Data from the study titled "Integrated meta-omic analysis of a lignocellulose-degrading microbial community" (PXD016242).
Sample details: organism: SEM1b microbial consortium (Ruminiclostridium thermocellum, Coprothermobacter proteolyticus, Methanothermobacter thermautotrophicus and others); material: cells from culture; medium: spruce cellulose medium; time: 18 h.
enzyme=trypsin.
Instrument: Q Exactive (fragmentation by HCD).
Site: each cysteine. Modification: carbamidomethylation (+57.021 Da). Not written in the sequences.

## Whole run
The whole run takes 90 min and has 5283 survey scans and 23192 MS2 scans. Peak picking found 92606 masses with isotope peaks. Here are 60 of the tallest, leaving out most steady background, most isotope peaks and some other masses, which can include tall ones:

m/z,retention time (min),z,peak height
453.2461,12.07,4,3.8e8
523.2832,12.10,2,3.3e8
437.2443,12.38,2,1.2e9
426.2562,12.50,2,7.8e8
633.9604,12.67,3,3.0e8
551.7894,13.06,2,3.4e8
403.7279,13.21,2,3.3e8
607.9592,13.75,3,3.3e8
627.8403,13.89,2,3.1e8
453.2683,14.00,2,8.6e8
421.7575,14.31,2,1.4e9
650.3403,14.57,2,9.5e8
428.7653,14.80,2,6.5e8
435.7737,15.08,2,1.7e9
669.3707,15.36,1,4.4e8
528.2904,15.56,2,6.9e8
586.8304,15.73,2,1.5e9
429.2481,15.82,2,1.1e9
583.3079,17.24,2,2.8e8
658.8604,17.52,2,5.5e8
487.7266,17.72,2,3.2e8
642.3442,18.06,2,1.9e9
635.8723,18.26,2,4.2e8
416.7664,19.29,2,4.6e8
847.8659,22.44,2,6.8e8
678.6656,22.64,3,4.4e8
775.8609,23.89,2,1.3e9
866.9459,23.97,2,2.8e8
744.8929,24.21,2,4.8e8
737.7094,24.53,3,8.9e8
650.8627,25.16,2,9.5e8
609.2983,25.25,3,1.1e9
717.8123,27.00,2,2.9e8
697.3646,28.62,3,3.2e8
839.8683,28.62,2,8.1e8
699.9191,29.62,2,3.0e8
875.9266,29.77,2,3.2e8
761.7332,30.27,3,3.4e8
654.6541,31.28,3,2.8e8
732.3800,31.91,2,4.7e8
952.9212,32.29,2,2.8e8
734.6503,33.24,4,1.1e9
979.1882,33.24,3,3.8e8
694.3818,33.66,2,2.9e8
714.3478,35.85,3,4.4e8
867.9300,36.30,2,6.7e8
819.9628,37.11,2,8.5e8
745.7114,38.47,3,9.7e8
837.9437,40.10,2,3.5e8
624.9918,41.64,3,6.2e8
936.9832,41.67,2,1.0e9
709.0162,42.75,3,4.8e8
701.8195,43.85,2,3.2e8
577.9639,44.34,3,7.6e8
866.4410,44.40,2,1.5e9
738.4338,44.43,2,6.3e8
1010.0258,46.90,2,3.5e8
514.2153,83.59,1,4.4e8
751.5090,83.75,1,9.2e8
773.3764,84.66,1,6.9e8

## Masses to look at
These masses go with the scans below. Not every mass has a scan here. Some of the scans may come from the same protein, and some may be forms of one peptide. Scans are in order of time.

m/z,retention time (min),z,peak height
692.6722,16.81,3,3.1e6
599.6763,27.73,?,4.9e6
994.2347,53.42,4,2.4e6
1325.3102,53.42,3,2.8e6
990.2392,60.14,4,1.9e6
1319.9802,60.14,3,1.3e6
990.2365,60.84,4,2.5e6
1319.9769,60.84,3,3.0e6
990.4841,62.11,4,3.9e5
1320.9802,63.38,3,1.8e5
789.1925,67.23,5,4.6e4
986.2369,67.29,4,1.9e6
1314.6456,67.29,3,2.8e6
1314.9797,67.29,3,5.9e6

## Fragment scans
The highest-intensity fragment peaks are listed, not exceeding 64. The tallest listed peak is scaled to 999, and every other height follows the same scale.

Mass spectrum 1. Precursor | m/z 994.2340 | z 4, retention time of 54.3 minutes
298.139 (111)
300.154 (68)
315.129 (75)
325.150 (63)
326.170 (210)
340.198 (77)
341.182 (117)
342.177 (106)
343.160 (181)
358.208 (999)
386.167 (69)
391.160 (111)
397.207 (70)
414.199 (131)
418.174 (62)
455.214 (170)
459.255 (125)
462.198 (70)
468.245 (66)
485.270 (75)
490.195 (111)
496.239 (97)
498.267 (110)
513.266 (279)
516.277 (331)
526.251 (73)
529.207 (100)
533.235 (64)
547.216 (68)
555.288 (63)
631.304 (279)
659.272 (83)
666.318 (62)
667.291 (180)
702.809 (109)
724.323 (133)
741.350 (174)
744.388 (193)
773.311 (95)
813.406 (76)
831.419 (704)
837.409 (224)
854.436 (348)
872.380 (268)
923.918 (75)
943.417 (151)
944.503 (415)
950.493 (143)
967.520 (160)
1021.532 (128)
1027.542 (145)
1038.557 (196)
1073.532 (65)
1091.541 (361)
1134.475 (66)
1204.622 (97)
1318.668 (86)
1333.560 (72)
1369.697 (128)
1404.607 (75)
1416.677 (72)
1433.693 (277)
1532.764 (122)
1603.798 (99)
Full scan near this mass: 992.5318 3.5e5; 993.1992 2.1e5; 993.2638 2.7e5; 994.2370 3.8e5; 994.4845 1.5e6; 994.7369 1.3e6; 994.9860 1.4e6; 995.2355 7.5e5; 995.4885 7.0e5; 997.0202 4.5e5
Possible sequences: {"AVENVNNIIAPEVEGM(+15.99)NVFDQAAVDNLM(+15.99)ISLDGTPNK": "99%"}
Ions assigned:
298.139 (111) "internal-APE"
300.154 (68) "b3"
315.129 (75) "internal-DQA"
325.150 (63) "internal-VEN-18"
326.170 (210) "internal-PEV"
340.198 (77) "y3-18"
341.182 (117) "y3-17"
342.177 (106) "internal-NNI"
343.160 (181) "internal-VEN"
358.208 (999) "y3"
386.167 (69) "internal-DQAA"
391.160 (111) "internal-FDQ"
397.207 (70) "internal-APEV"
414.199 (131) "b4"
418.174 (62) "internal-GM(+15.99)NV"
455.214 (170) "internal-PEVE"
459.255 (125) "y4"
462.198 (70) "internal-FDQA"
468.245 (66) "?"
485.270 (75) "a5"
490.195 (111) "internal-DNLM(+15.99)"
496.239 (97) "b5-17"
498.267 (110) "y5-18"
513.266 (279) "b5"
516.277 (331) "y5"
526.251 (73) "?"
529.207 (100) "?"
533.235 (64) "?"
547.216 (68) "?"
555.288 (63) "?"
631.304 (279) "y6"
659.272 (83) "internal-PEVEGM(+15.99)"
666.318 (62) "?"
667.291 (180) "?"
702.809 (109) "?"
724.323 (133) "b7-17"
741.350 (174) "b7"
744.388 (193) "y7"
773.311 (95) "?"
813.406 (76) "y8-18"
831.419 (704) "y8"
837.409 (224) "b8-17"
854.436 (348) "b8"
872.380 (268) "?"
923.918 (75) "?"
943.417 (151) "?"
944.503 (415) "y9"
950.493 (143) "b9-17"
967.520 (160) "b9"
1021.532 (128) "b10-17"
1027.542 (145) "y10-64"
1038.557 (196) "b10"
1073.532 (65) "y10-18"
1091.541 (361) "y10"
1134.475 (66) "?"
1204.622 (97) "y11"
1318.668 (86) "y12"
1333.560 (72) "?"
1369.697 (128) "y13-64"
1404.607 (75) "?"
1416.677 (72) "y13-17"
1433.693 (277) "y13"
1532.764 (122) "y14"
1603.798 (99) "y15"

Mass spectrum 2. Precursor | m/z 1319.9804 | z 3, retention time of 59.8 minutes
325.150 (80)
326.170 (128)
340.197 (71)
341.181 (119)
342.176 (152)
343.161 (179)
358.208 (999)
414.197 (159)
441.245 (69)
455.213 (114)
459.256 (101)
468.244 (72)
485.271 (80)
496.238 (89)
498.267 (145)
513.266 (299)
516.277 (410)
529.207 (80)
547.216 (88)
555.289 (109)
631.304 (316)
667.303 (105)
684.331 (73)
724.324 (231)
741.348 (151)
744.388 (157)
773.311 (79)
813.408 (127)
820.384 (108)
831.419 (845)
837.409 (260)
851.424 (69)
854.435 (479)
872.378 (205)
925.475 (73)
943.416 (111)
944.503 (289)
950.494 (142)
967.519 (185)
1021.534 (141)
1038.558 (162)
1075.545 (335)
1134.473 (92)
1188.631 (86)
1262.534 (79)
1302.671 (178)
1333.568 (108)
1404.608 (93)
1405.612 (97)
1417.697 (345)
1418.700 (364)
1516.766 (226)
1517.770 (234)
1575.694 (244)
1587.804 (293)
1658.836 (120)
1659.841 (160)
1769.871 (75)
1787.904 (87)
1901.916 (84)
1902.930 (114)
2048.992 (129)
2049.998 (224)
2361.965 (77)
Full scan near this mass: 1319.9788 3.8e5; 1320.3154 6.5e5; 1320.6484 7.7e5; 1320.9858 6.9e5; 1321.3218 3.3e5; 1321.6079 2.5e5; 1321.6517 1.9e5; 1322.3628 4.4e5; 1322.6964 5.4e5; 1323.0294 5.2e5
Relative to scan 1, the neutral mass is about 15.99 Da lighter. Shared peaks include that scan's b10, y3, y4, y5, y6, y7, y8 and y9. Moved by the same mass: scan 1's y10 to 1075.545, y11 to 1188.631, y12 to 1302.671, y13 to 1417.697, y14 to 1516.766.
Possible sequences: {"AVENVNNIIAPEVEGM(+15.99)NVFDQAAVDNLMISLDGTPNK": "99%"}
Ions assigned:
325.150 (80) "internal-VEN-18"
326.170 (128) "internal-PEV"
340.197 (71) "y3-18"
341.181 (119) "y3-17"
342.176 (152) "internal-NNI"
343.161 (179) "internal-VEN"
358.208 (999) "y3"
414.197 (159) "b4"
441.245 (69) "y4-18"
455.213 (114) "internal-PEVE"
459.256 (101) "y4"
468.244 (72) "?"
485.271 (80) "a5"
496.238 (89) "b5-17"
498.267 (145) "y5-18"
513.266 (299) "b5"
516.277 (410) "y5"
529.207 (80) "?"
547.216 (88) "?"
555.289 (109) "?"
631.304 (316) "y6"
667.303 (105) "?"
684.331 (73) "?"
724.324 (231) "b7-17"
741.348 (151) "b7"
744.388 (157) "y7"
773.311 (79) "?"
813.408 (127) "y8-18"
820.384 (108) "?"
831.419 (845) "y8"
837.409 (260) "b8-17"
851.424 (69) "?"
854.435 (479) "b8"
872.378 (205) "?"
925.475 (73) "?"
943.416 (111) "?"
944.503 (289) "y9"
950.494 (142) "b9-17"
967.519 (185) "b9"
1021.534 (141) "b10-17"
1038.558 (162) "b10"
1075.545 (335) "y10"
1134.473 (92) "?"
1188.631 (86) "y11"
1262.534 (79) "?"
1302.671 (178) "y12"
1333.568 (108) "?"
1404.608 (93) "?"
1405.612 (97) "?"
1417.697 (345) "y13"
1418.700 (364) "y13 13C"
1516.766 (226) "y14"
1517.770 (234) "y14 13C"
1575.694 (244) "?"
1587.804 (293) "y15"
1658.836 (120) "y16"
1659.841 (160) "y16 13C"
1769.871 (75) "y17-17"
1787.904 (87) "?"
1901.916 (84) "y18"
1902.930 (114) "y18 13C"
2048.992 (129) "y19"
2049.998 (224) "y19 13C"
2361.965 (77) "?"

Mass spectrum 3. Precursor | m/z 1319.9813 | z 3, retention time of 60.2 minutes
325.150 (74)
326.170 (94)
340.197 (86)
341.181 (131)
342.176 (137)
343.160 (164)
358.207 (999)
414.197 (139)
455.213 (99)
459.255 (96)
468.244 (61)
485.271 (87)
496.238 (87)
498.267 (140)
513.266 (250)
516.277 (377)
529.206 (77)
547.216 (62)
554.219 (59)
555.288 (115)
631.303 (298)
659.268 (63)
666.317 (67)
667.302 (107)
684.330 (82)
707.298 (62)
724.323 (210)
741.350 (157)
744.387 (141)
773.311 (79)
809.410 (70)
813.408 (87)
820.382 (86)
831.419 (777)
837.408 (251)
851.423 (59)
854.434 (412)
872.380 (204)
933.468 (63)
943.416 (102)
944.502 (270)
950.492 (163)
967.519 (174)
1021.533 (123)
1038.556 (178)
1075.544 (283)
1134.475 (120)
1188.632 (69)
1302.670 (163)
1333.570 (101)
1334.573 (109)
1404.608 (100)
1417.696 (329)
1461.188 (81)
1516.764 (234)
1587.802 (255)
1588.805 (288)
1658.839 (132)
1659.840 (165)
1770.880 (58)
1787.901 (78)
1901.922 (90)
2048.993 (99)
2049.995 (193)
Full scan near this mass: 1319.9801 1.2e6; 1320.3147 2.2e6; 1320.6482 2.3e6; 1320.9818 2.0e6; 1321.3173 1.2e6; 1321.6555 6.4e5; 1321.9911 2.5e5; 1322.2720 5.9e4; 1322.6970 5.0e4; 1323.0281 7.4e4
Same precursor as scan 2 and at about the same time. Shared peaks include scan 2's y11, y12, y13, y14, y15, y16, y18 and y19.
Possible sequences: {"AVENVNNIIAPEVEGM(+15.99)NVFDQAAVDNLMISLDGTPNK": "99%"}
Ions assigned:
325.150 (74) "internal-VEN-18"
326.170 (94) "internal-PEV"
340.197 (86) "y3-18"
341.181 (131) "y3-17"
342.176 (137) "internal-NNI"
343.160 (164) "internal-VEN"
358.207 (999) "y3"
414.197 (139) "b4"
455.213 (99) "internal-PEVE"
459.255 (96) "y4"
468.244 (61) "?"
485.271 (87) "a5"
496.238 (87) "b5-17"
498.267 (140) "y5-18"
513.266 (250) "b5"
516.277 (377) "y5"
529.206 (77) "?"
547.216 (62) "?"
554.219 (59) "?"
555.288 (115) "?"
631.303 (298) "y6"
659.268 (63) "internal-PEVEGM(+15.99)"
666.317 (67) "?"
667.302 (107) "?"
684.330 (82) "?"
707.298 (62) "?"
724.323 (210) "b7-17"
741.350 (157) "b7"
744.387 (141) "y7"
773.311 (79) "?"
809.410 (70) "?"
813.408 (87) "y8-18"
820.382 (86) "?"
831.419 (777) "y8"
837.408 (251) "b8-17"
851.423 (59) "?"
854.434 (412) "b8"
872.380 (204) "?"
933.468 (63) "?"
943.416 (102) "?"
944.502 (270) "y9"
950.492 (163) "b9-17"
967.519 (174) "b9"
1021.533 (123) "b10-17"
1038.556 (178) "b10"
1075.544 (283) "y10"
1134.475 (120) "?"
1188.632 (69) "y11"
1302.670 (163) "y12"
1333.570 (101) "?"
1334.573 (109) "?"
1404.608 (100) "?"
1417.696 (329) "y13"
1461.188 (81) "?"
1516.764 (234) "y14"
1587.802 (255) "y15"
1588.805 (288) "y15 13C"
1658.839 (132) "y16"
1659.840 (165) "y16 13C"
1770.880 (58) "?"
1787.901 (78) "?"
1901.922 (90) "y18"
2048.993 (99) "y19"
2049.995 (193) "y19 13C"

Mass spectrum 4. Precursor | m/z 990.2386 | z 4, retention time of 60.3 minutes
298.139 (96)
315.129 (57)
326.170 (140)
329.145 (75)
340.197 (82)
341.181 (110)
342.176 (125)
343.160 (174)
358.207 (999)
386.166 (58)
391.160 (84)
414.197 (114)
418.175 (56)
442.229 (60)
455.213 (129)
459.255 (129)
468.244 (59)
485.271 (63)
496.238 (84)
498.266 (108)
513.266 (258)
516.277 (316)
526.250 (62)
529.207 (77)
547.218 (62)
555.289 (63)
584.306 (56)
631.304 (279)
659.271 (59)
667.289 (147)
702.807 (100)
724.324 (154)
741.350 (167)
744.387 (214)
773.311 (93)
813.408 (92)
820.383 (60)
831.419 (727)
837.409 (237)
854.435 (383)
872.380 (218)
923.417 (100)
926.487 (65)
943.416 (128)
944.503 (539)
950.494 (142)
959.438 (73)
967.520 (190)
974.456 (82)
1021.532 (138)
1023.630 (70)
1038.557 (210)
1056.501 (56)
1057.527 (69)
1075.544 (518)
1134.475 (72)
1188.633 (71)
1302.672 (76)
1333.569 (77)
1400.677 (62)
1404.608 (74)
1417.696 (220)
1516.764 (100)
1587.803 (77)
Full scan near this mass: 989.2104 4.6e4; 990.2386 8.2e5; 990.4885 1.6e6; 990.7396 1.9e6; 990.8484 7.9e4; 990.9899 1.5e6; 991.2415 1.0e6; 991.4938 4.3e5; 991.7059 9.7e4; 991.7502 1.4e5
Same neutral mass as scan 3, at another charge and at about the same time. Shared peaks include that scan's y8, y9, y10, y11, y12, y13, y14 and y15.
Possible sequences: {"AVENVNNIIAPEVEGM(+15.99)NVFDQAAVDNLMISLDGTPNK": "99%"}
Ions assigned:
298.139 (96) "internal-APE"
315.129 (57) "internal-DQA"
326.170 (140) "internal-PEV"
329.145 (75) "internal-VDN"
340.197 (82) "y3-18"
341.181 (110) "y3-17"
342.176 (125) "internal-NNI"
343.160 (174) "internal-VEN"
358.207 (999) "y3"
386.166 (58) "internal-DQAA"
391.160 (84) "internal-FDQ"
414.197 (114) "b4"
418.175 (56) "internal-GM(+15.99)NV"
442.229 (60) "y4-17"
455.213 (129) "internal-PEVE"
459.255 (129) "y4"
468.244 (59) "?"
485.271 (63) "a5"
496.238 (84) "b5-17"
498.266 (108) "y5-18"
513.266 (258) "b5"
516.277 (316) "y5"
526.250 (62) "?"
529.207 (77) "?"
547.218 (62) "?"
555.289 (63) "?"
584.306 (56) "?"
631.304 (279) "y6"
659.271 (59) "internal-PEVEGM(+15.99)"
667.289 (147) "?"
702.807 (100) "?"
724.324 (154) "b7-17"
741.350 (167) "b7"
744.387 (214) "y7"
773.311 (93) "?"
813.408 (92) "y8-18"
820.383 (60) "?"
831.419 (727) "y8"
837.409 (237) "b8-17"
854.435 (383) "b8"
872.380 (218) "?"
923.417 (100) "?"
926.487 (65) "y9-18"
943.416 (128) "?"
944.503 (539) "y9"
950.494 (142) "b9-17"
959.438 (73) "?"
967.520 (190) "b9"
974.456 (82) "?"
1021.532 (138) "b10-17"
1023.630 (70) "?"
1038.557 (210) "b10"
1056.501 (56) "?"
1057.527 (69) "y10-18"
1075.544 (518) "y10"
1134.475 (72) "?"
1188.633 (71) "y11"
1302.672 (76) "y12"
1333.569 (77) "?"
1400.677 (62) "y13-17"
1404.608 (74) "?"
1417.696 (220) "y13"
1516.764 (100) "y14"
1587.803 (77) "y15"

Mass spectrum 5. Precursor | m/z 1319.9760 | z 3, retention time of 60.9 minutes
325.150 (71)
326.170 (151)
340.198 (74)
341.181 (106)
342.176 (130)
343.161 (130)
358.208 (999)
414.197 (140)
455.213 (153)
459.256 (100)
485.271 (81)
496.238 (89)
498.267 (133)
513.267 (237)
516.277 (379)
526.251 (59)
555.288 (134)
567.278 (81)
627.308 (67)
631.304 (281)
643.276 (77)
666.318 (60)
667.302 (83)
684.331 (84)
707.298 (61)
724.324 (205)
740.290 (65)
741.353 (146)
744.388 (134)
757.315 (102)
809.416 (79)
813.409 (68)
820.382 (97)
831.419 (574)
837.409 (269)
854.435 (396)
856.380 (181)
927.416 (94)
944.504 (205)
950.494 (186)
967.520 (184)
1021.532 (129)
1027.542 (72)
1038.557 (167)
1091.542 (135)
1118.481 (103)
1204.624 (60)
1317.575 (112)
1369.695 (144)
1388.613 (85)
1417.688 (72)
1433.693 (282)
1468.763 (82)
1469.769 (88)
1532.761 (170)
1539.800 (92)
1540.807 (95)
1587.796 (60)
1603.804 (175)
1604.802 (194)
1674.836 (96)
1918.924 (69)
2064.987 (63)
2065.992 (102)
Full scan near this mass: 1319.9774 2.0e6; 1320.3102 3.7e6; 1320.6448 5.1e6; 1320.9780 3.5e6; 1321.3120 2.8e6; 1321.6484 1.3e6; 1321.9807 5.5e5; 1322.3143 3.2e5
The same precursor as scan 2. A modification may sit on another residue here, which would move the fragments between the two sites. Recurring here: scan 2's b10, y3, y4, y5, y6, y7, y8 and y9.
Possible sequences: {"AVENVNNIIAPEVEGMNVFDQAAVDNLM(+15.99)ISLDGTPNK": "99%"}
Ions assigned:
325.150 (71) "internal-VEN-18"
326.170 (151) "internal-PEV"
340.198 (74) "y3-18"
341.181 (106) "y3-17"
342.176 (130) "internal-NNI"
343.161 (130) "internal-VEN"
358.208 (999) "y3"
414.197 (140) "b4"
455.213 (153) "internal-PEVE"
459.256 (100) "y4"
485.271 (81) "a5"
496.238 (89) "b5-17"
498.267 (133) "y5-18"
513.267 (237) "b5"
516.277 (379) "y5"
526.251 (59) "?"
555.288 (134) "?"
567.278 (81) "?"
627.308 (67) "b6"
631.304 (281) "y6"
643.276 (77) "internal-PEVEGM"
666.318 (60) "?"
667.302 (83) "?"
684.331 (84) "?"
707.298 (61) "?"
724.324 (205) "b7-17"
740.290 (65) "?"
741.353 (146) "b7"
744.388 (134) "y7"
757.315 (102) "?"
809.416 (79) "?"
813.409 (68) "y8-18"
820.382 (97) "?"
831.419 (574) "y8"
837.409 (269) "b8-17"
854.435 (396) "b8"
856.380 (181) "?"
927.416 (94) "?"
944.504 (205) "y9"
950.494 (186) "b9-17"
967.520 (184) "b9"
1021.532 (129) "b10-17"
1027.542 (72) "y10-64"
1038.557 (167) "b10"
1091.542 (135) "y10"
1118.481 (103) "?"
1204.624 (60) "y11"
1317.575 (112) "?"
1369.695 (144) "y13-64"
1388.613 (85) "?"
1417.688 (72) "?"
1433.693 (282) "y13"
1468.763 (82) "y14-64"
1469.769 (88) "y14-64 13C"
1532.761 (170) "y14"
1539.800 (92) "y15-64"
1540.807 (95) "y15-64 13C"
1587.796 (60) "?"
1603.804 (175) "y15"
1604.802 (194) "y15 13C"
1674.836 (96) "y16"
1918.924 (69) "?"
2064.987 (63) "y19"
2065.992 (102) "y19 13C"

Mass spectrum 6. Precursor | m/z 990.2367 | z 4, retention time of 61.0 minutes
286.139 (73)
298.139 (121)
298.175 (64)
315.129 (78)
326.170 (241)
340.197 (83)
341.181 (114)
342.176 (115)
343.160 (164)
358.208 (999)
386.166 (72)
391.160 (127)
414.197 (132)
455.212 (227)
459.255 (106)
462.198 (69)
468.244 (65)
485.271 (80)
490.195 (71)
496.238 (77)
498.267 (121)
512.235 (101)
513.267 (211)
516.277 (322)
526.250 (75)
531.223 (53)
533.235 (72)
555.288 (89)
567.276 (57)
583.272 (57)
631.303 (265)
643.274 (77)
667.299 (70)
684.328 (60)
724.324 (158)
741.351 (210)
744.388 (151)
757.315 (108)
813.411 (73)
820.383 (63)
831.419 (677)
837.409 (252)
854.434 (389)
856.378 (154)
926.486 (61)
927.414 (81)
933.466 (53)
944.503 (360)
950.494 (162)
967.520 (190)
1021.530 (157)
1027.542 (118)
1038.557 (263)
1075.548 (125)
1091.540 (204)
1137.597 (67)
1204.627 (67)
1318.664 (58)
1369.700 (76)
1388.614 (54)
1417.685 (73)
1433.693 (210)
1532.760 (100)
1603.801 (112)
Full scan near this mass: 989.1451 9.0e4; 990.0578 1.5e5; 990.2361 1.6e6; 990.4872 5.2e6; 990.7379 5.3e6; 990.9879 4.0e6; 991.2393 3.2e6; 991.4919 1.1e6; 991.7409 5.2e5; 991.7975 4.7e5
The same neutral mass as scan 2, at another charge. A modification may sit on another residue here, which would move the fragments between the two sites. Recurring here: scan 2's b10, y3, y4, y5, y6, y7, y8 and y9.
Possible sequences: {"AVENVNNIIAPEVEGMNVFDQAAVDNLM(+15.99)ISLDGTPNK": "99%"}
Ions assigned:
286.139 (73) "internal-VEG"
298.139 (121) "internal-APE"
298.175 (64) "?"
315.129 (78) "internal-DQA"
326.170 (241) "internal-PEV"
340.197 (83) "y3-18"
341.181 (114) "y3-17"
342.176 (115) "internal-NNI"
343.160 (164) "internal-VEN"
358.208 (999) "y3"
386.166 (72) "internal-DQAA"
391.160 (127) "internal-FDQ"
414.197 (132) "b4"
455.212 (227) "internal-PEVE"
459.255 (106) "y4"
462.198 (69) "internal-FDQA"
468.244 (65) "?"
485.271 (80) "a5"
490.195 (71) "internal-DNLM(+15.99)"
496.238 (77) "b5-17"
498.267 (121) "y5-18"
512.235 (101) "internal-PEVEG"
513.267 (211) "b5"
516.277 (322) "y5"
526.250 (75) "?"
531.223 (53) "?"
533.235 (72) "?"
555.288 (89) "?"
567.276 (57) "?"
583.272 (57) "?"
631.303 (265) "y6"
643.274 (77) "internal-PEVEGM"
667.299 (70) "?"
684.328 (60) "?"
724.324 (158) "b7-17"
741.351 (210) "b7"
744.388 (151) "y7"
757.315 (108) "?"
813.411 (73) "y8-18"
820.383 (63) "?"
831.419 (677) "y8"
837.409 (252) "b8-17"
854.434 (389) "b8"
856.378 (154) "?"
926.486 (61) "y9-18"
927.414 (81) "?"
933.466 (53) "?"
944.503 (360) "y9"
950.494 (162) "b9-17"
967.520 (190) "b9"
1021.530 (157) "b10-17"
1027.542 (118) "y10-64"
1038.557 (263) "b10"
1075.548 (125) "?"
1091.540 (204) "y10"
1137.597 (67) "?"
1204.627 (67) "y11"
1318.664 (58) "y12"
1369.700 (76) "y13-64"
1388.614 (54) "?"
1417.685 (73) "?"
1433.693 (210) "y13"
1532.760 (100) "y14"
1603.801 (112) "y15"

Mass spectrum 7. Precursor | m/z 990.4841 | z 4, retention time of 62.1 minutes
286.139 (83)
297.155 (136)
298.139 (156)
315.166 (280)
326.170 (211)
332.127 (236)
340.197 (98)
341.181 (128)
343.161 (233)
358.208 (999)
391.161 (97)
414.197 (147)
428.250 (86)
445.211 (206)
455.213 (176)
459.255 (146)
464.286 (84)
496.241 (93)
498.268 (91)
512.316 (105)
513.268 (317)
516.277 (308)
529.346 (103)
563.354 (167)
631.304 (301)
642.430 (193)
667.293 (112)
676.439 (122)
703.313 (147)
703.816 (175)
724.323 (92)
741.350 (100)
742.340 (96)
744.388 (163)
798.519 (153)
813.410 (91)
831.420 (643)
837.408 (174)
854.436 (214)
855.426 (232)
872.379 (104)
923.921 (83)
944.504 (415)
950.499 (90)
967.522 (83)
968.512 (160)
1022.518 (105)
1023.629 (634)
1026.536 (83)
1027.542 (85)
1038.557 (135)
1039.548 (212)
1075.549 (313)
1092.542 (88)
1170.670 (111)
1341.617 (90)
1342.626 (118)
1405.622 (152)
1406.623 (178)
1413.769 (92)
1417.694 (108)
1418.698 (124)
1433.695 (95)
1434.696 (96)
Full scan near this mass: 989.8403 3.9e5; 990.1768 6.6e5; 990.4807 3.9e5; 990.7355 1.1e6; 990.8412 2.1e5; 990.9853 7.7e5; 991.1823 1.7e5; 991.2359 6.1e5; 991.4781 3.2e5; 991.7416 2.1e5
Possible sequences: {"AVENVNNIIAPEVEGM(+15.99)NVFDQAAVDNLMISLDGTPNK picked at isotope +1": "35%", "AVENVNNIIAPEVEGM(+15.99)NVFDQ(+0.98)AAVDNLMISLDGTPNK": "15%", "AVENVNNIIAPEVEGM(+15.99)N(+0.98)VFDQAAVDNLMISLDGTPNK": "15%", "AVENVNNIIAPEVEGM(+15.99)NVFDQAAVDN(+0.98)LMISLDGTPNK": "10%"}
Ions assigned (first sequence):
286.139 (83) "internal-VEG"
297.155 (136) "?"
298.139 (156) "internal-APE"
315.166 (280) "?"
326.170 (211) "internal-PEV"
332.127 (236) "?"
340.197 (98) "y3-18"
341.181 (128) "y3-17"
343.161 (233) "internal-VEN"
358.208 (999) "y3"
391.161 (97) "internal-FDQ"
414.197 (147) "b4"
428.250 (86) "?"
445.211 (206) "?"
455.213 (176) "internal-PEVE"
459.255 (146) "y4"
464.286 (84) "?"
496.241 (93) "b5-17"
498.268 (91) "y5-18"
512.316 (105) "?"
513.268 (317) "b5"
516.277 (308) "y5"
529.346 (103) "?"
563.354 (167) "?"
631.304 (301) "y6"
642.430 (193) "?"
667.293 (112) "?"
676.439 (122) "?"
703.313 (147) "?"
703.816 (175) "?"
724.323 (92) "b7-17"
741.350 (100) "b7"
742.340 (96) "?"
744.388 (163) "y7"
798.519 (153) "?"
813.410 (91) "y8-18"
831.420 (643) "y8"
837.408 (174) "b8-17"
854.436 (214) "b8"
855.426 (232) "?"
872.379 (104) "?"
923.921 (83) "?"
944.504 (415) "y9"
950.499 (90) "b9-17"
967.522 (83) "b9"
968.512 (160) "?"
1022.518 (105) "?"
1023.629 (634) "?"
1026.536 (83) "?"
1027.542 (85) "?"
1038.557 (135) "b10"
1039.548 (212) "?"
1075.549 (313) "y10"
1092.542 (88) "?"
1170.670 (111) "?"
1341.617 (90) "?"
1342.626 (118) "?"
1405.622 (152) "?"
1406.623 (178) "?"
1413.769 (92) "?"
1417.694 (108) "y13"
1418.698 (124) "y13 13C"
1433.695 (95) "?"
1434.696 (96) "?"

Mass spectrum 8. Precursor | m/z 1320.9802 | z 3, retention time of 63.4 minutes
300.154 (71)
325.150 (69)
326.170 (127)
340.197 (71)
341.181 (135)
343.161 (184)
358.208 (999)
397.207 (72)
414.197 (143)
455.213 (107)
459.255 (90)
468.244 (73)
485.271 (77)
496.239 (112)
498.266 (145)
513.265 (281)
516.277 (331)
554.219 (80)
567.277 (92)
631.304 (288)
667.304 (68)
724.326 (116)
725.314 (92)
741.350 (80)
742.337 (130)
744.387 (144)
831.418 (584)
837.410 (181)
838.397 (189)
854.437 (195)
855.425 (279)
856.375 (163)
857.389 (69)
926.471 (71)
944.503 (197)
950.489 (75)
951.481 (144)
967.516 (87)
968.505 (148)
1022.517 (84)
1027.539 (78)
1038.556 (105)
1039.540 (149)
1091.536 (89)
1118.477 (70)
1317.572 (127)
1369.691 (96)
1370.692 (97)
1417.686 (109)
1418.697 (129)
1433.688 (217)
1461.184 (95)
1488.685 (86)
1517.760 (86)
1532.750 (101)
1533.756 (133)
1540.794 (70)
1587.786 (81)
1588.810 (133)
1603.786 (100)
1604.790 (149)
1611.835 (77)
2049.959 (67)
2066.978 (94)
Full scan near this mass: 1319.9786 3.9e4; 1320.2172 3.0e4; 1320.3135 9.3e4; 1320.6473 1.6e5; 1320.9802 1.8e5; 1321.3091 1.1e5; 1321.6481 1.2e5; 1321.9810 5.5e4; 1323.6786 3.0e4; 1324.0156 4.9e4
Possible sequences: {"AVENVNN(+0.98)IIAPEVEGMNVFDQAAVDNLM(+15.99)ISLDGTPNK picked at isotope +2": "45%", "AVENVN(+0.98)NIIAPEVEGMNVFDQAAVDNLM(+15.99)ISLDGTPNK picked at isotope +2": "40%"}
Ions assigned (first sequence):
300.154 (71) "b3"
325.150 (69) "internal-VEN-18"
326.170 (127) "internal-PEV"
340.197 (71) "y3-18"
341.181 (135) "y3-17"
343.161 (184) "internal-VEN"
358.208 (999) "y3"
397.207 (72) "internal-APEV"
414.197 (143) "b4"
455.213 (107) "internal-PEVE"
459.255 (90) "y4"
468.244 (73) "?"
485.271 (77) "a5"
496.239 (112) "b5-17"
498.266 (145) "y5-18"
513.265 (281) "b5"
516.277 (331) "y5"
554.219 (80) "?"
567.277 (92) "?"
631.304 (288) "y6"
667.304 (68) "?"
724.326 (116) "b7-18"
725.314 (92) "b7-17"
741.350 (80) "?"
742.337 (130) "b7"
744.387 (144) "y7"
831.418 (584) "y8"
837.410 (181) "b8-18"
838.397 (189) "b8-17"
854.437 (195) "?"
855.425 (279) "b8"
856.375 (163) "?"
857.389 (69) "?"
926.471 (71) "?"
944.503 (197) "y9"
950.489 (75) "b9-18"
951.481 (144) "b9-17"
967.516 (87) "?"
968.505 (148) "b9"
1022.517 (84) "b10-17"
1027.539 (78) "y10-64"
1038.556 (105) "?"
1039.540 (149) "b10"
1091.536 (89) "y10"
1118.477 (70) "?"
1317.572 (127) "?"
1369.691 (96) "y13-64"
1370.692 (97) "y13-64 13C"
1417.686 (109) "?"
1418.697 (129) "?"
1433.688 (217) "y13"
1461.184 (95) "?"
1488.685 (86) "?"
1517.760 (86) "?"
1532.750 (101) "y14"
1533.756 (133) "y14 13C"
1540.794 (70) "?"
1587.786 (81) "?"
1588.810 (133) "?"
1603.786 (100) "y15"
1604.790 (149) "y15 13C"
1611.835 (77) "?"
2049.959 (67) "?"
2066.978 (94) "?"

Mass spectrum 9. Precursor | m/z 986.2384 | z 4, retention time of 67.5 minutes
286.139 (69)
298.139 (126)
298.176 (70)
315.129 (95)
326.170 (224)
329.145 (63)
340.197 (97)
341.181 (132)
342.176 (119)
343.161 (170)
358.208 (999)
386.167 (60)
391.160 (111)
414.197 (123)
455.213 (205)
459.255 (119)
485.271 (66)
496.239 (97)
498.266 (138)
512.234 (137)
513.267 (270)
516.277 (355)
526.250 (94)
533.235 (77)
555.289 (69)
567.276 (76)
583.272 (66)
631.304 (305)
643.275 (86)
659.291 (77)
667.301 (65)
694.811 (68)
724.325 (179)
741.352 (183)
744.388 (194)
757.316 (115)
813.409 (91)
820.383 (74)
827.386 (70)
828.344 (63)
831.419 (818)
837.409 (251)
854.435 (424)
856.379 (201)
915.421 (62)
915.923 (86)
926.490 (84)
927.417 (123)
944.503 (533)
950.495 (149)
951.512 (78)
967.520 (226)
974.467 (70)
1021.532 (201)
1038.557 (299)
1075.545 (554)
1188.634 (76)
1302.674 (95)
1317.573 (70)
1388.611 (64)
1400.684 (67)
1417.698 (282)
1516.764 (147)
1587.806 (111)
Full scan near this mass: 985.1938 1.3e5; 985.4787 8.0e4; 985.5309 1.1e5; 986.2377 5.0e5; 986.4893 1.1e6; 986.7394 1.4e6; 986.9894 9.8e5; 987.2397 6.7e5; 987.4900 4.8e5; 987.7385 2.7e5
Against scan 5, this peptide measures about 15.98 Da lighter. The peaks in common include that scan's b10, y3, y4, y5, y6, y7, y8 and y9. Moved by the same mass: that scan's y10 to 1075.545, y11 to 1188.634, y13 to 1417.698, y14 to 1516.764, y15 to 1587.806.
Possible sequences: {"AVENVNNIIAPEVEGMNVFDQAAVDNLMISLDGTPNK": "99%"}
Ions assigned:
286.139 (69) "internal-VEG"
298.139 (126) "internal-APE"
298.176 (70) "?"
315.129 (95) "internal-DQA"
326.170 (224) "internal-PEV"
329.145 (63) "internal-VDN"
340.197 (97) "y3-18"
341.181 (132) "y3-17"
342.176 (119) "internal-NNI"
343.161 (170) "internal-VEN"
358.208 (999) "y3"
386.167 (60) "internal-DQAA"
391.160 (111) "internal-FDQ"
414.197 (123) "b4"
455.213 (205) "internal-PEVE"
459.255 (119) "y4"
485.271 (66) "a5"
496.239 (97) "b5-17"
498.266 (138) "y5-18"
512.234 (137) "internal-PEVEG"
513.267 (270) "b5"
516.277 (355) "y5"
526.250 (94) "?"
533.235 (77) "?"
555.289 (69) "?"
567.276 (76) "?"
583.272 (66) "?"
631.304 (305) "y6"
643.275 (86) "internal-PEVEGM"
659.291 (77) "?"
667.301 (65) "?"
694.811 (68) "?"
724.325 (179) "b7-17"
741.352 (183) "b7"
744.388 (194) "y7"
757.316 (115) "?"
813.409 (91) "y8-18"
820.383 (74) "?"
827.386 (70) "?"
828.344 (63) "?"
831.419 (818) "y8"
837.409 (251) "b8-17"
854.435 (424) "b8"
856.379 (201) "?"
915.421 (62) "?"
915.923 (86) "?"
926.490 (84) "y9-18"
927.417 (123) "?"
944.503 (533) "y9"
950.495 (149) "b9-17"
951.512 (78) "?"
967.520 (226) "b9"
974.467 (70) "?"
1021.532 (201) "b10-17"
1038.557 (299) "b10"
1075.545 (554) "y10"
1188.634 (76) "y11"
1302.674 (95) "y12"
1317.573 (70) "?"
1388.611 (64) "?"
1400.684 (67) "?"
1417.698 (282) "y13"
1516.764 (147) "y14"
1587.806 (111) "y15"

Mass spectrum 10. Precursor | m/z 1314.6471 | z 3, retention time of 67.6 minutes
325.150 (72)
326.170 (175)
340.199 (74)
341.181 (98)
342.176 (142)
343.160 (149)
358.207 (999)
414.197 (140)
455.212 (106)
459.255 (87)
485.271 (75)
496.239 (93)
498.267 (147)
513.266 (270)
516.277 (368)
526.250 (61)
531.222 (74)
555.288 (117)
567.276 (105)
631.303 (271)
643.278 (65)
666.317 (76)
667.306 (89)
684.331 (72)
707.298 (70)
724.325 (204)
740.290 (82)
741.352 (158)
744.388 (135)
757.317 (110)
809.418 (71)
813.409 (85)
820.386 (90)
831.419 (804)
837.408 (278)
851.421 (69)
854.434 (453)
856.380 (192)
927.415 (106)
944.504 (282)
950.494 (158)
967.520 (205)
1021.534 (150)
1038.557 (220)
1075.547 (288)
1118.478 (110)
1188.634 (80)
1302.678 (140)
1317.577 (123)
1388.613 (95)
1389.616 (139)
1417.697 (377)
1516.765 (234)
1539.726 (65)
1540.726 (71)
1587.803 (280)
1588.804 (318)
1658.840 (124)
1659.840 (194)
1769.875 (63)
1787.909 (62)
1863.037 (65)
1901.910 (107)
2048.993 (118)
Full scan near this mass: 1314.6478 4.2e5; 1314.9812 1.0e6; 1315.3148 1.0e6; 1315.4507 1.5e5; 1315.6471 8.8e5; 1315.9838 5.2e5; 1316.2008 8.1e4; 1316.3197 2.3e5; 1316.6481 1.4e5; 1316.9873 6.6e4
Same neutral mass as scan 9, at another charge and at about the same time. Recurring here: that scan's y8, y9, y10, y11, y12, y13, y14 and y15.
Possible sequences: {"AVENVNNIIAPEVEGMNVFDQAAVDNLMISLDGTPNK": "99%"}
Ions assigned:
325.150 (72) "internal-VEN-18"
326.170 (175) "internal-PEV"
340.199 (74) "y3-18"
341.181 (98) "y3-17"
342.176 (142) "internal-NNI"
343.160 (149) "internal-VEN"
358.207 (999) "y3"
414.197 (140) "b4"
455.212 (106) "internal-PEVE"
459.255 (87) "y4"
485.271 (75) "a5"
496.239 (93) "b5-17"
498.267 (147) "y5-18"
513.266 (270) "b5"
516.277 (368) "y5"
526.250 (61) "?"
531.222 (74) "?"
555.288 (117) "?"
567.276 (105) "?"
631.303 (271) "y6"
643.278 (65) "internal-PEVEGM"
666.317 (76) "?"
667.306 (89) "?"
684.331 (72) "?"
707.298 (70) "?"
724.325 (204) "b7-17"
740.290 (82) "?"
741.352 (158) "b7"
744.388 (135) "y7"
757.317 (110) "?"
809.418 (71) "?"
813.409 (85) "y8-18"
820.386 (90) "?"
831.419 (804) "y8"
837.408 (278) "b8-17"
851.421 (69) "?"
854.434 (453) "b8"
856.380 (192) "?"
927.415 (106) "?"
944.504 (282) "y9"
950.494 (158) "b9-17"
967.520 (205) "b9"
1021.534 (150) "b10-17"
1038.557 (220) "b10"
1075.547 (288) "y10"
1118.478 (110) "?"
1188.634 (80) "y11"
1302.678 (140) "y12"
1317.577 (123) "?"
1388.613 (95) "?"
1389.616 (139) "?"
1417.697 (377) "y13"
1516.765 (234) "y14"
1539.726 (65) "?"
1540.726 (71) "?"
1587.803 (280) "y15"
1588.804 (318) "y15 13C"
1658.840 (124) "y16"
1659.840 (194) "y16 13C"
1769.875 (63) "y17-17"
1787.909 (62) "?"
1863.037 (65) "?"
1901.910 (107) "y18"
2048.993 (118) "y19"

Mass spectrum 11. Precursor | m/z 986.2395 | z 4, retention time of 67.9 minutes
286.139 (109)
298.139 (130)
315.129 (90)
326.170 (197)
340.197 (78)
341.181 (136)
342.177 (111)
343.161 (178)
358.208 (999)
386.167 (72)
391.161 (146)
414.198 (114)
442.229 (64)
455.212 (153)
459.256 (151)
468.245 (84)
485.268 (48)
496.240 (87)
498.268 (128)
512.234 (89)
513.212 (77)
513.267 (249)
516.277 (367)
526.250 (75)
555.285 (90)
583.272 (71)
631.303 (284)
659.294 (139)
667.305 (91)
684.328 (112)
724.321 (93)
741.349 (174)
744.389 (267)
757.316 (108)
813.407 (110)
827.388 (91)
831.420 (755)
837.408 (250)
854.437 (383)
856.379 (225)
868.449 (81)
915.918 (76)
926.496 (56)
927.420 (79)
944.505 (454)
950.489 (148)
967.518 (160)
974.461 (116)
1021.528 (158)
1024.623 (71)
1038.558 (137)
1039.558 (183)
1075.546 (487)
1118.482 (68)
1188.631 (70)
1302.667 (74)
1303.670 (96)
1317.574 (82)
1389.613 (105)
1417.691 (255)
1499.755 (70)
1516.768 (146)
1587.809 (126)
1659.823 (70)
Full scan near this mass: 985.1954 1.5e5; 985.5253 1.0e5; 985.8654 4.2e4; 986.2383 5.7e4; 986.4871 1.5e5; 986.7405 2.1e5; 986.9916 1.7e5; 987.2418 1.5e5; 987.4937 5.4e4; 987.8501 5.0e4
The same precursor as scan 9 and at about the same time. The peaks in common include that scan's y8, y9, y10, y11, y12, y13, y14 and y15.
Possible sequences: {"AVENVNNIIAPEVEGMNVFDQAAVDNLMISLDGTPNK": "99%"}
Ions assigned:
286.139 (109) "internal-VEG"
298.139 (130) "internal-APE"
315.129 (90) "internal-DQA"
326.170 (197) "internal-PEV"
340.197 (78) "y3-18"
341.181 (136) "y3-17"
342.177 (111) "internal-NNI"
343.161 (178) "internal-VEN"
358.208 (999) "y3"
386.167 (72) "internal-DQAA"
391.161 (146) "internal-FDQ"
414.198 (114) "b4"
442.229 (64) "y4-17"
455.212 (153) "internal-PEVE"
459.256 (151) "y4"
468.245 (84) "?"
485.268 (48) "?"
496.240 (87) "b5-17"
498.268 (128) "y5-18"
512.234 (89) "internal-PEVEG"
513.212 (77) "?"
513.267 (249) "b5"
516.277 (367) "y5"
526.250 (75) "?"
555.285 (90) "?"
583.272 (71) "?"
631.303 (284) "y6"
659.294 (139) "?"
667.305 (91) "?"
684.328 (112) "?"
724.321 (93) "b7-17"
741.349 (174) "b7"
744.389 (267) "y7"
757.316 (108) "?"
813.407 (110) "y8-18"
827.388 (91) "?"
831.420 (755) "y8"
837.408 (250) "b8-17"
854.437 (383) "b8"
856.379 (225) "?"
868.449 (81) "?"
915.918 (76) "?"
926.496 (56) "y9-18"
927.420 (79) "?"
944.505 (454) "y9"
950.489 (148) "b9-17"
967.518 (160) "b9"
974.461 (116) "?"
1021.528 (158) "b10-17"
1024.623 (71) "?"
1038.558 (137) "b10"
1039.558 (183) "?"
1075.546 (487) "y10"
1118.482 (68) "?"
1188.631 (70) "y11"
1302.667 (74) "y12"
1303.670 (96) "y12 13C"
1317.574 (82) "?"
1389.613 (105) "?"
1417.691 (255) "y13"
1499.755 (70) "?"
1516.768 (146) "y14"
1587.809 (126) "y15"
1659.823 (70) "?"

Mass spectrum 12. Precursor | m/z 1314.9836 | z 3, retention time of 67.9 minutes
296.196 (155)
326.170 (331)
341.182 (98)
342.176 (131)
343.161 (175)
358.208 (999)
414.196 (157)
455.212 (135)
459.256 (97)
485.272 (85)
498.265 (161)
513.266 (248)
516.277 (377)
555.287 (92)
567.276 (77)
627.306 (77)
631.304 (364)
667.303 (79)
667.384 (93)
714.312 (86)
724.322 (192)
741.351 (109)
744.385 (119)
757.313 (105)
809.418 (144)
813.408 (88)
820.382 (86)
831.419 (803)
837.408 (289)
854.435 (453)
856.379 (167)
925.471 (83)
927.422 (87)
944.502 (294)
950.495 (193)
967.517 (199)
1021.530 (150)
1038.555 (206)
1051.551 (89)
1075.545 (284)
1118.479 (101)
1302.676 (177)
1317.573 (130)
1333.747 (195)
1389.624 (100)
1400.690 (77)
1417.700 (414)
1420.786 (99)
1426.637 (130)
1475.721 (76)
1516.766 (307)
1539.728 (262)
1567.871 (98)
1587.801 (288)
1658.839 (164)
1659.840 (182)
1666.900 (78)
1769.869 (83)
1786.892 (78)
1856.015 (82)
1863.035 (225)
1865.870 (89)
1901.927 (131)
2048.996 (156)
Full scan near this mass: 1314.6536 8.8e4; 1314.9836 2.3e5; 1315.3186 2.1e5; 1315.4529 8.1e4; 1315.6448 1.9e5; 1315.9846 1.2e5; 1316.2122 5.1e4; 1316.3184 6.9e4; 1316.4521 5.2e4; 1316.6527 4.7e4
Possible sequences: {"AVENVNNIIAPEVEGMNVFDQAAVDNLMISLDGTPNK picked at isotope +1": "95%"}
Ions assigned:
296.196 (155) "?"
326.170 (331) "internal-PEV"
341.182 (98) "y3-17"
342.176 (131) "internal-NNI"
343.161 (175) "internal-VEN"
358.208 (999) "y3"
414.196 (157) "b4"
455.212 (135) "internal-PEVE"
459.256 (97) "y4"
485.272 (85) "a5"
498.265 (161) "y5-18"
513.266 (248) "b5"
516.277 (377) "y5"
555.287 (92) "?"
567.276 (77) "?"
627.306 (77) "b6"
631.304 (364) "y6"
667.303 (79) "?"
667.384 (93) "?"
714.312 (86) "?"
724.322 (192) "b7-17"
741.351 (109) "b7"
744.385 (119) "y7"
757.313 (105) "?"
809.418 (144) "?"
813.408 (88) "y8-18"
820.382 (86) "?"
831.419 (803) "y8"
837.408 (289) "b8-17"
854.435 (453) "b8"
856.379 (167) "?"
925.471 (83) "?"
927.422 (87) "?"
944.502 (294) "y9"
950.495 (193) "b9-17"
967.517 (199) "b9"
1021.530 (150) "b10-17"
1038.555 (206) "b10"
1051.551 (89) "?"
1075.545 (284) "y10"
1118.479 (101) "?"
1302.676 (177) "y12"
1317.573 (130) "?"
1333.747 (195) "?"
1389.624 (100) "?"
1400.690 (77) "?"
1417.700 (414) "y13"
1420.786 (99) "?"
1426.637 (130) "?"
1475.721 (76) "?"
1516.766 (307) "y14"
1539.728 (262) "?"
1567.871 (98) "?"
1587.801 (288) "y15"
1658.839 (164) "y16"
1659.840 (182) "y16 13C"
1666.900 (78) "?"
1769.869 (83) "y17-17"
1786.892 (78) "y17"
1856.015 (82) "?"
1863.035 (225) "?"
1865.870 (89) "?"
1901.927 (131) "y18"
2048.996 (156) "y19"

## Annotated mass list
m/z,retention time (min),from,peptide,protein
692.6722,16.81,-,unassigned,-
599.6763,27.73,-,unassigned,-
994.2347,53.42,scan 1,AVENVNNIIAPEVEGM(+15.99)NVFDQAAVDNLM(+15.99)ISLDGTPNK,eno
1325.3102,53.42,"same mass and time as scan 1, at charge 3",AVENVNNIIAPEVEGM(+15.99)NVFDQAAVDNLM(+15.99)ISLDGTPNK,eno
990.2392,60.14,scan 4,AVENVNNIIAPEVEGM(+15.99)NVFDQAAVDNLMISLDGTPNK,eno
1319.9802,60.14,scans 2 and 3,AVENVNNIIAPEVEGM(+15.99)NVFDQAAVDNLMISLDGTPNK,eno
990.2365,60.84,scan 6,AVENVNNIIAPEVEGMNVFDQAAVDNLM(+15.99)ISLDGTPNK,eno
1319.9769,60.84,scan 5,AVENVNNIIAPEVEGMNVFDQAAVDNLM(+15.99)ISLDGTPNK,eno
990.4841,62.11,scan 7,AVENVNNIIAPEVEGM(+15.99)NVFDQAAVDNLMISLDGTPNK picked at isotope +1 (only a guess),"eno, if the peptide is right"
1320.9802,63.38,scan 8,AVENVNN(+0.98)IIAPEVEGMNVFDQAAVDNLM(+15.99)ISLDGTPNK picked at isotope +2 (uncertain),eno
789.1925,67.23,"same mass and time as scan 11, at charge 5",AVENVNNIIAPEVEGMNVFDQAAVDNLMISLDGTPNK,eno
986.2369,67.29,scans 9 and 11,AVENVNNIIAPEVEGMNVFDQAAVDNLMISLDGTPNK,eno
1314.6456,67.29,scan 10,AVENVNNIIAPEVEGMNVFDQAAVDNLMISLDGTPNK,eno
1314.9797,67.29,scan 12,AVENVNNIIAPEVEGMNVFDQAAVDNLMISLDGTPNK picked at isotope +1,eno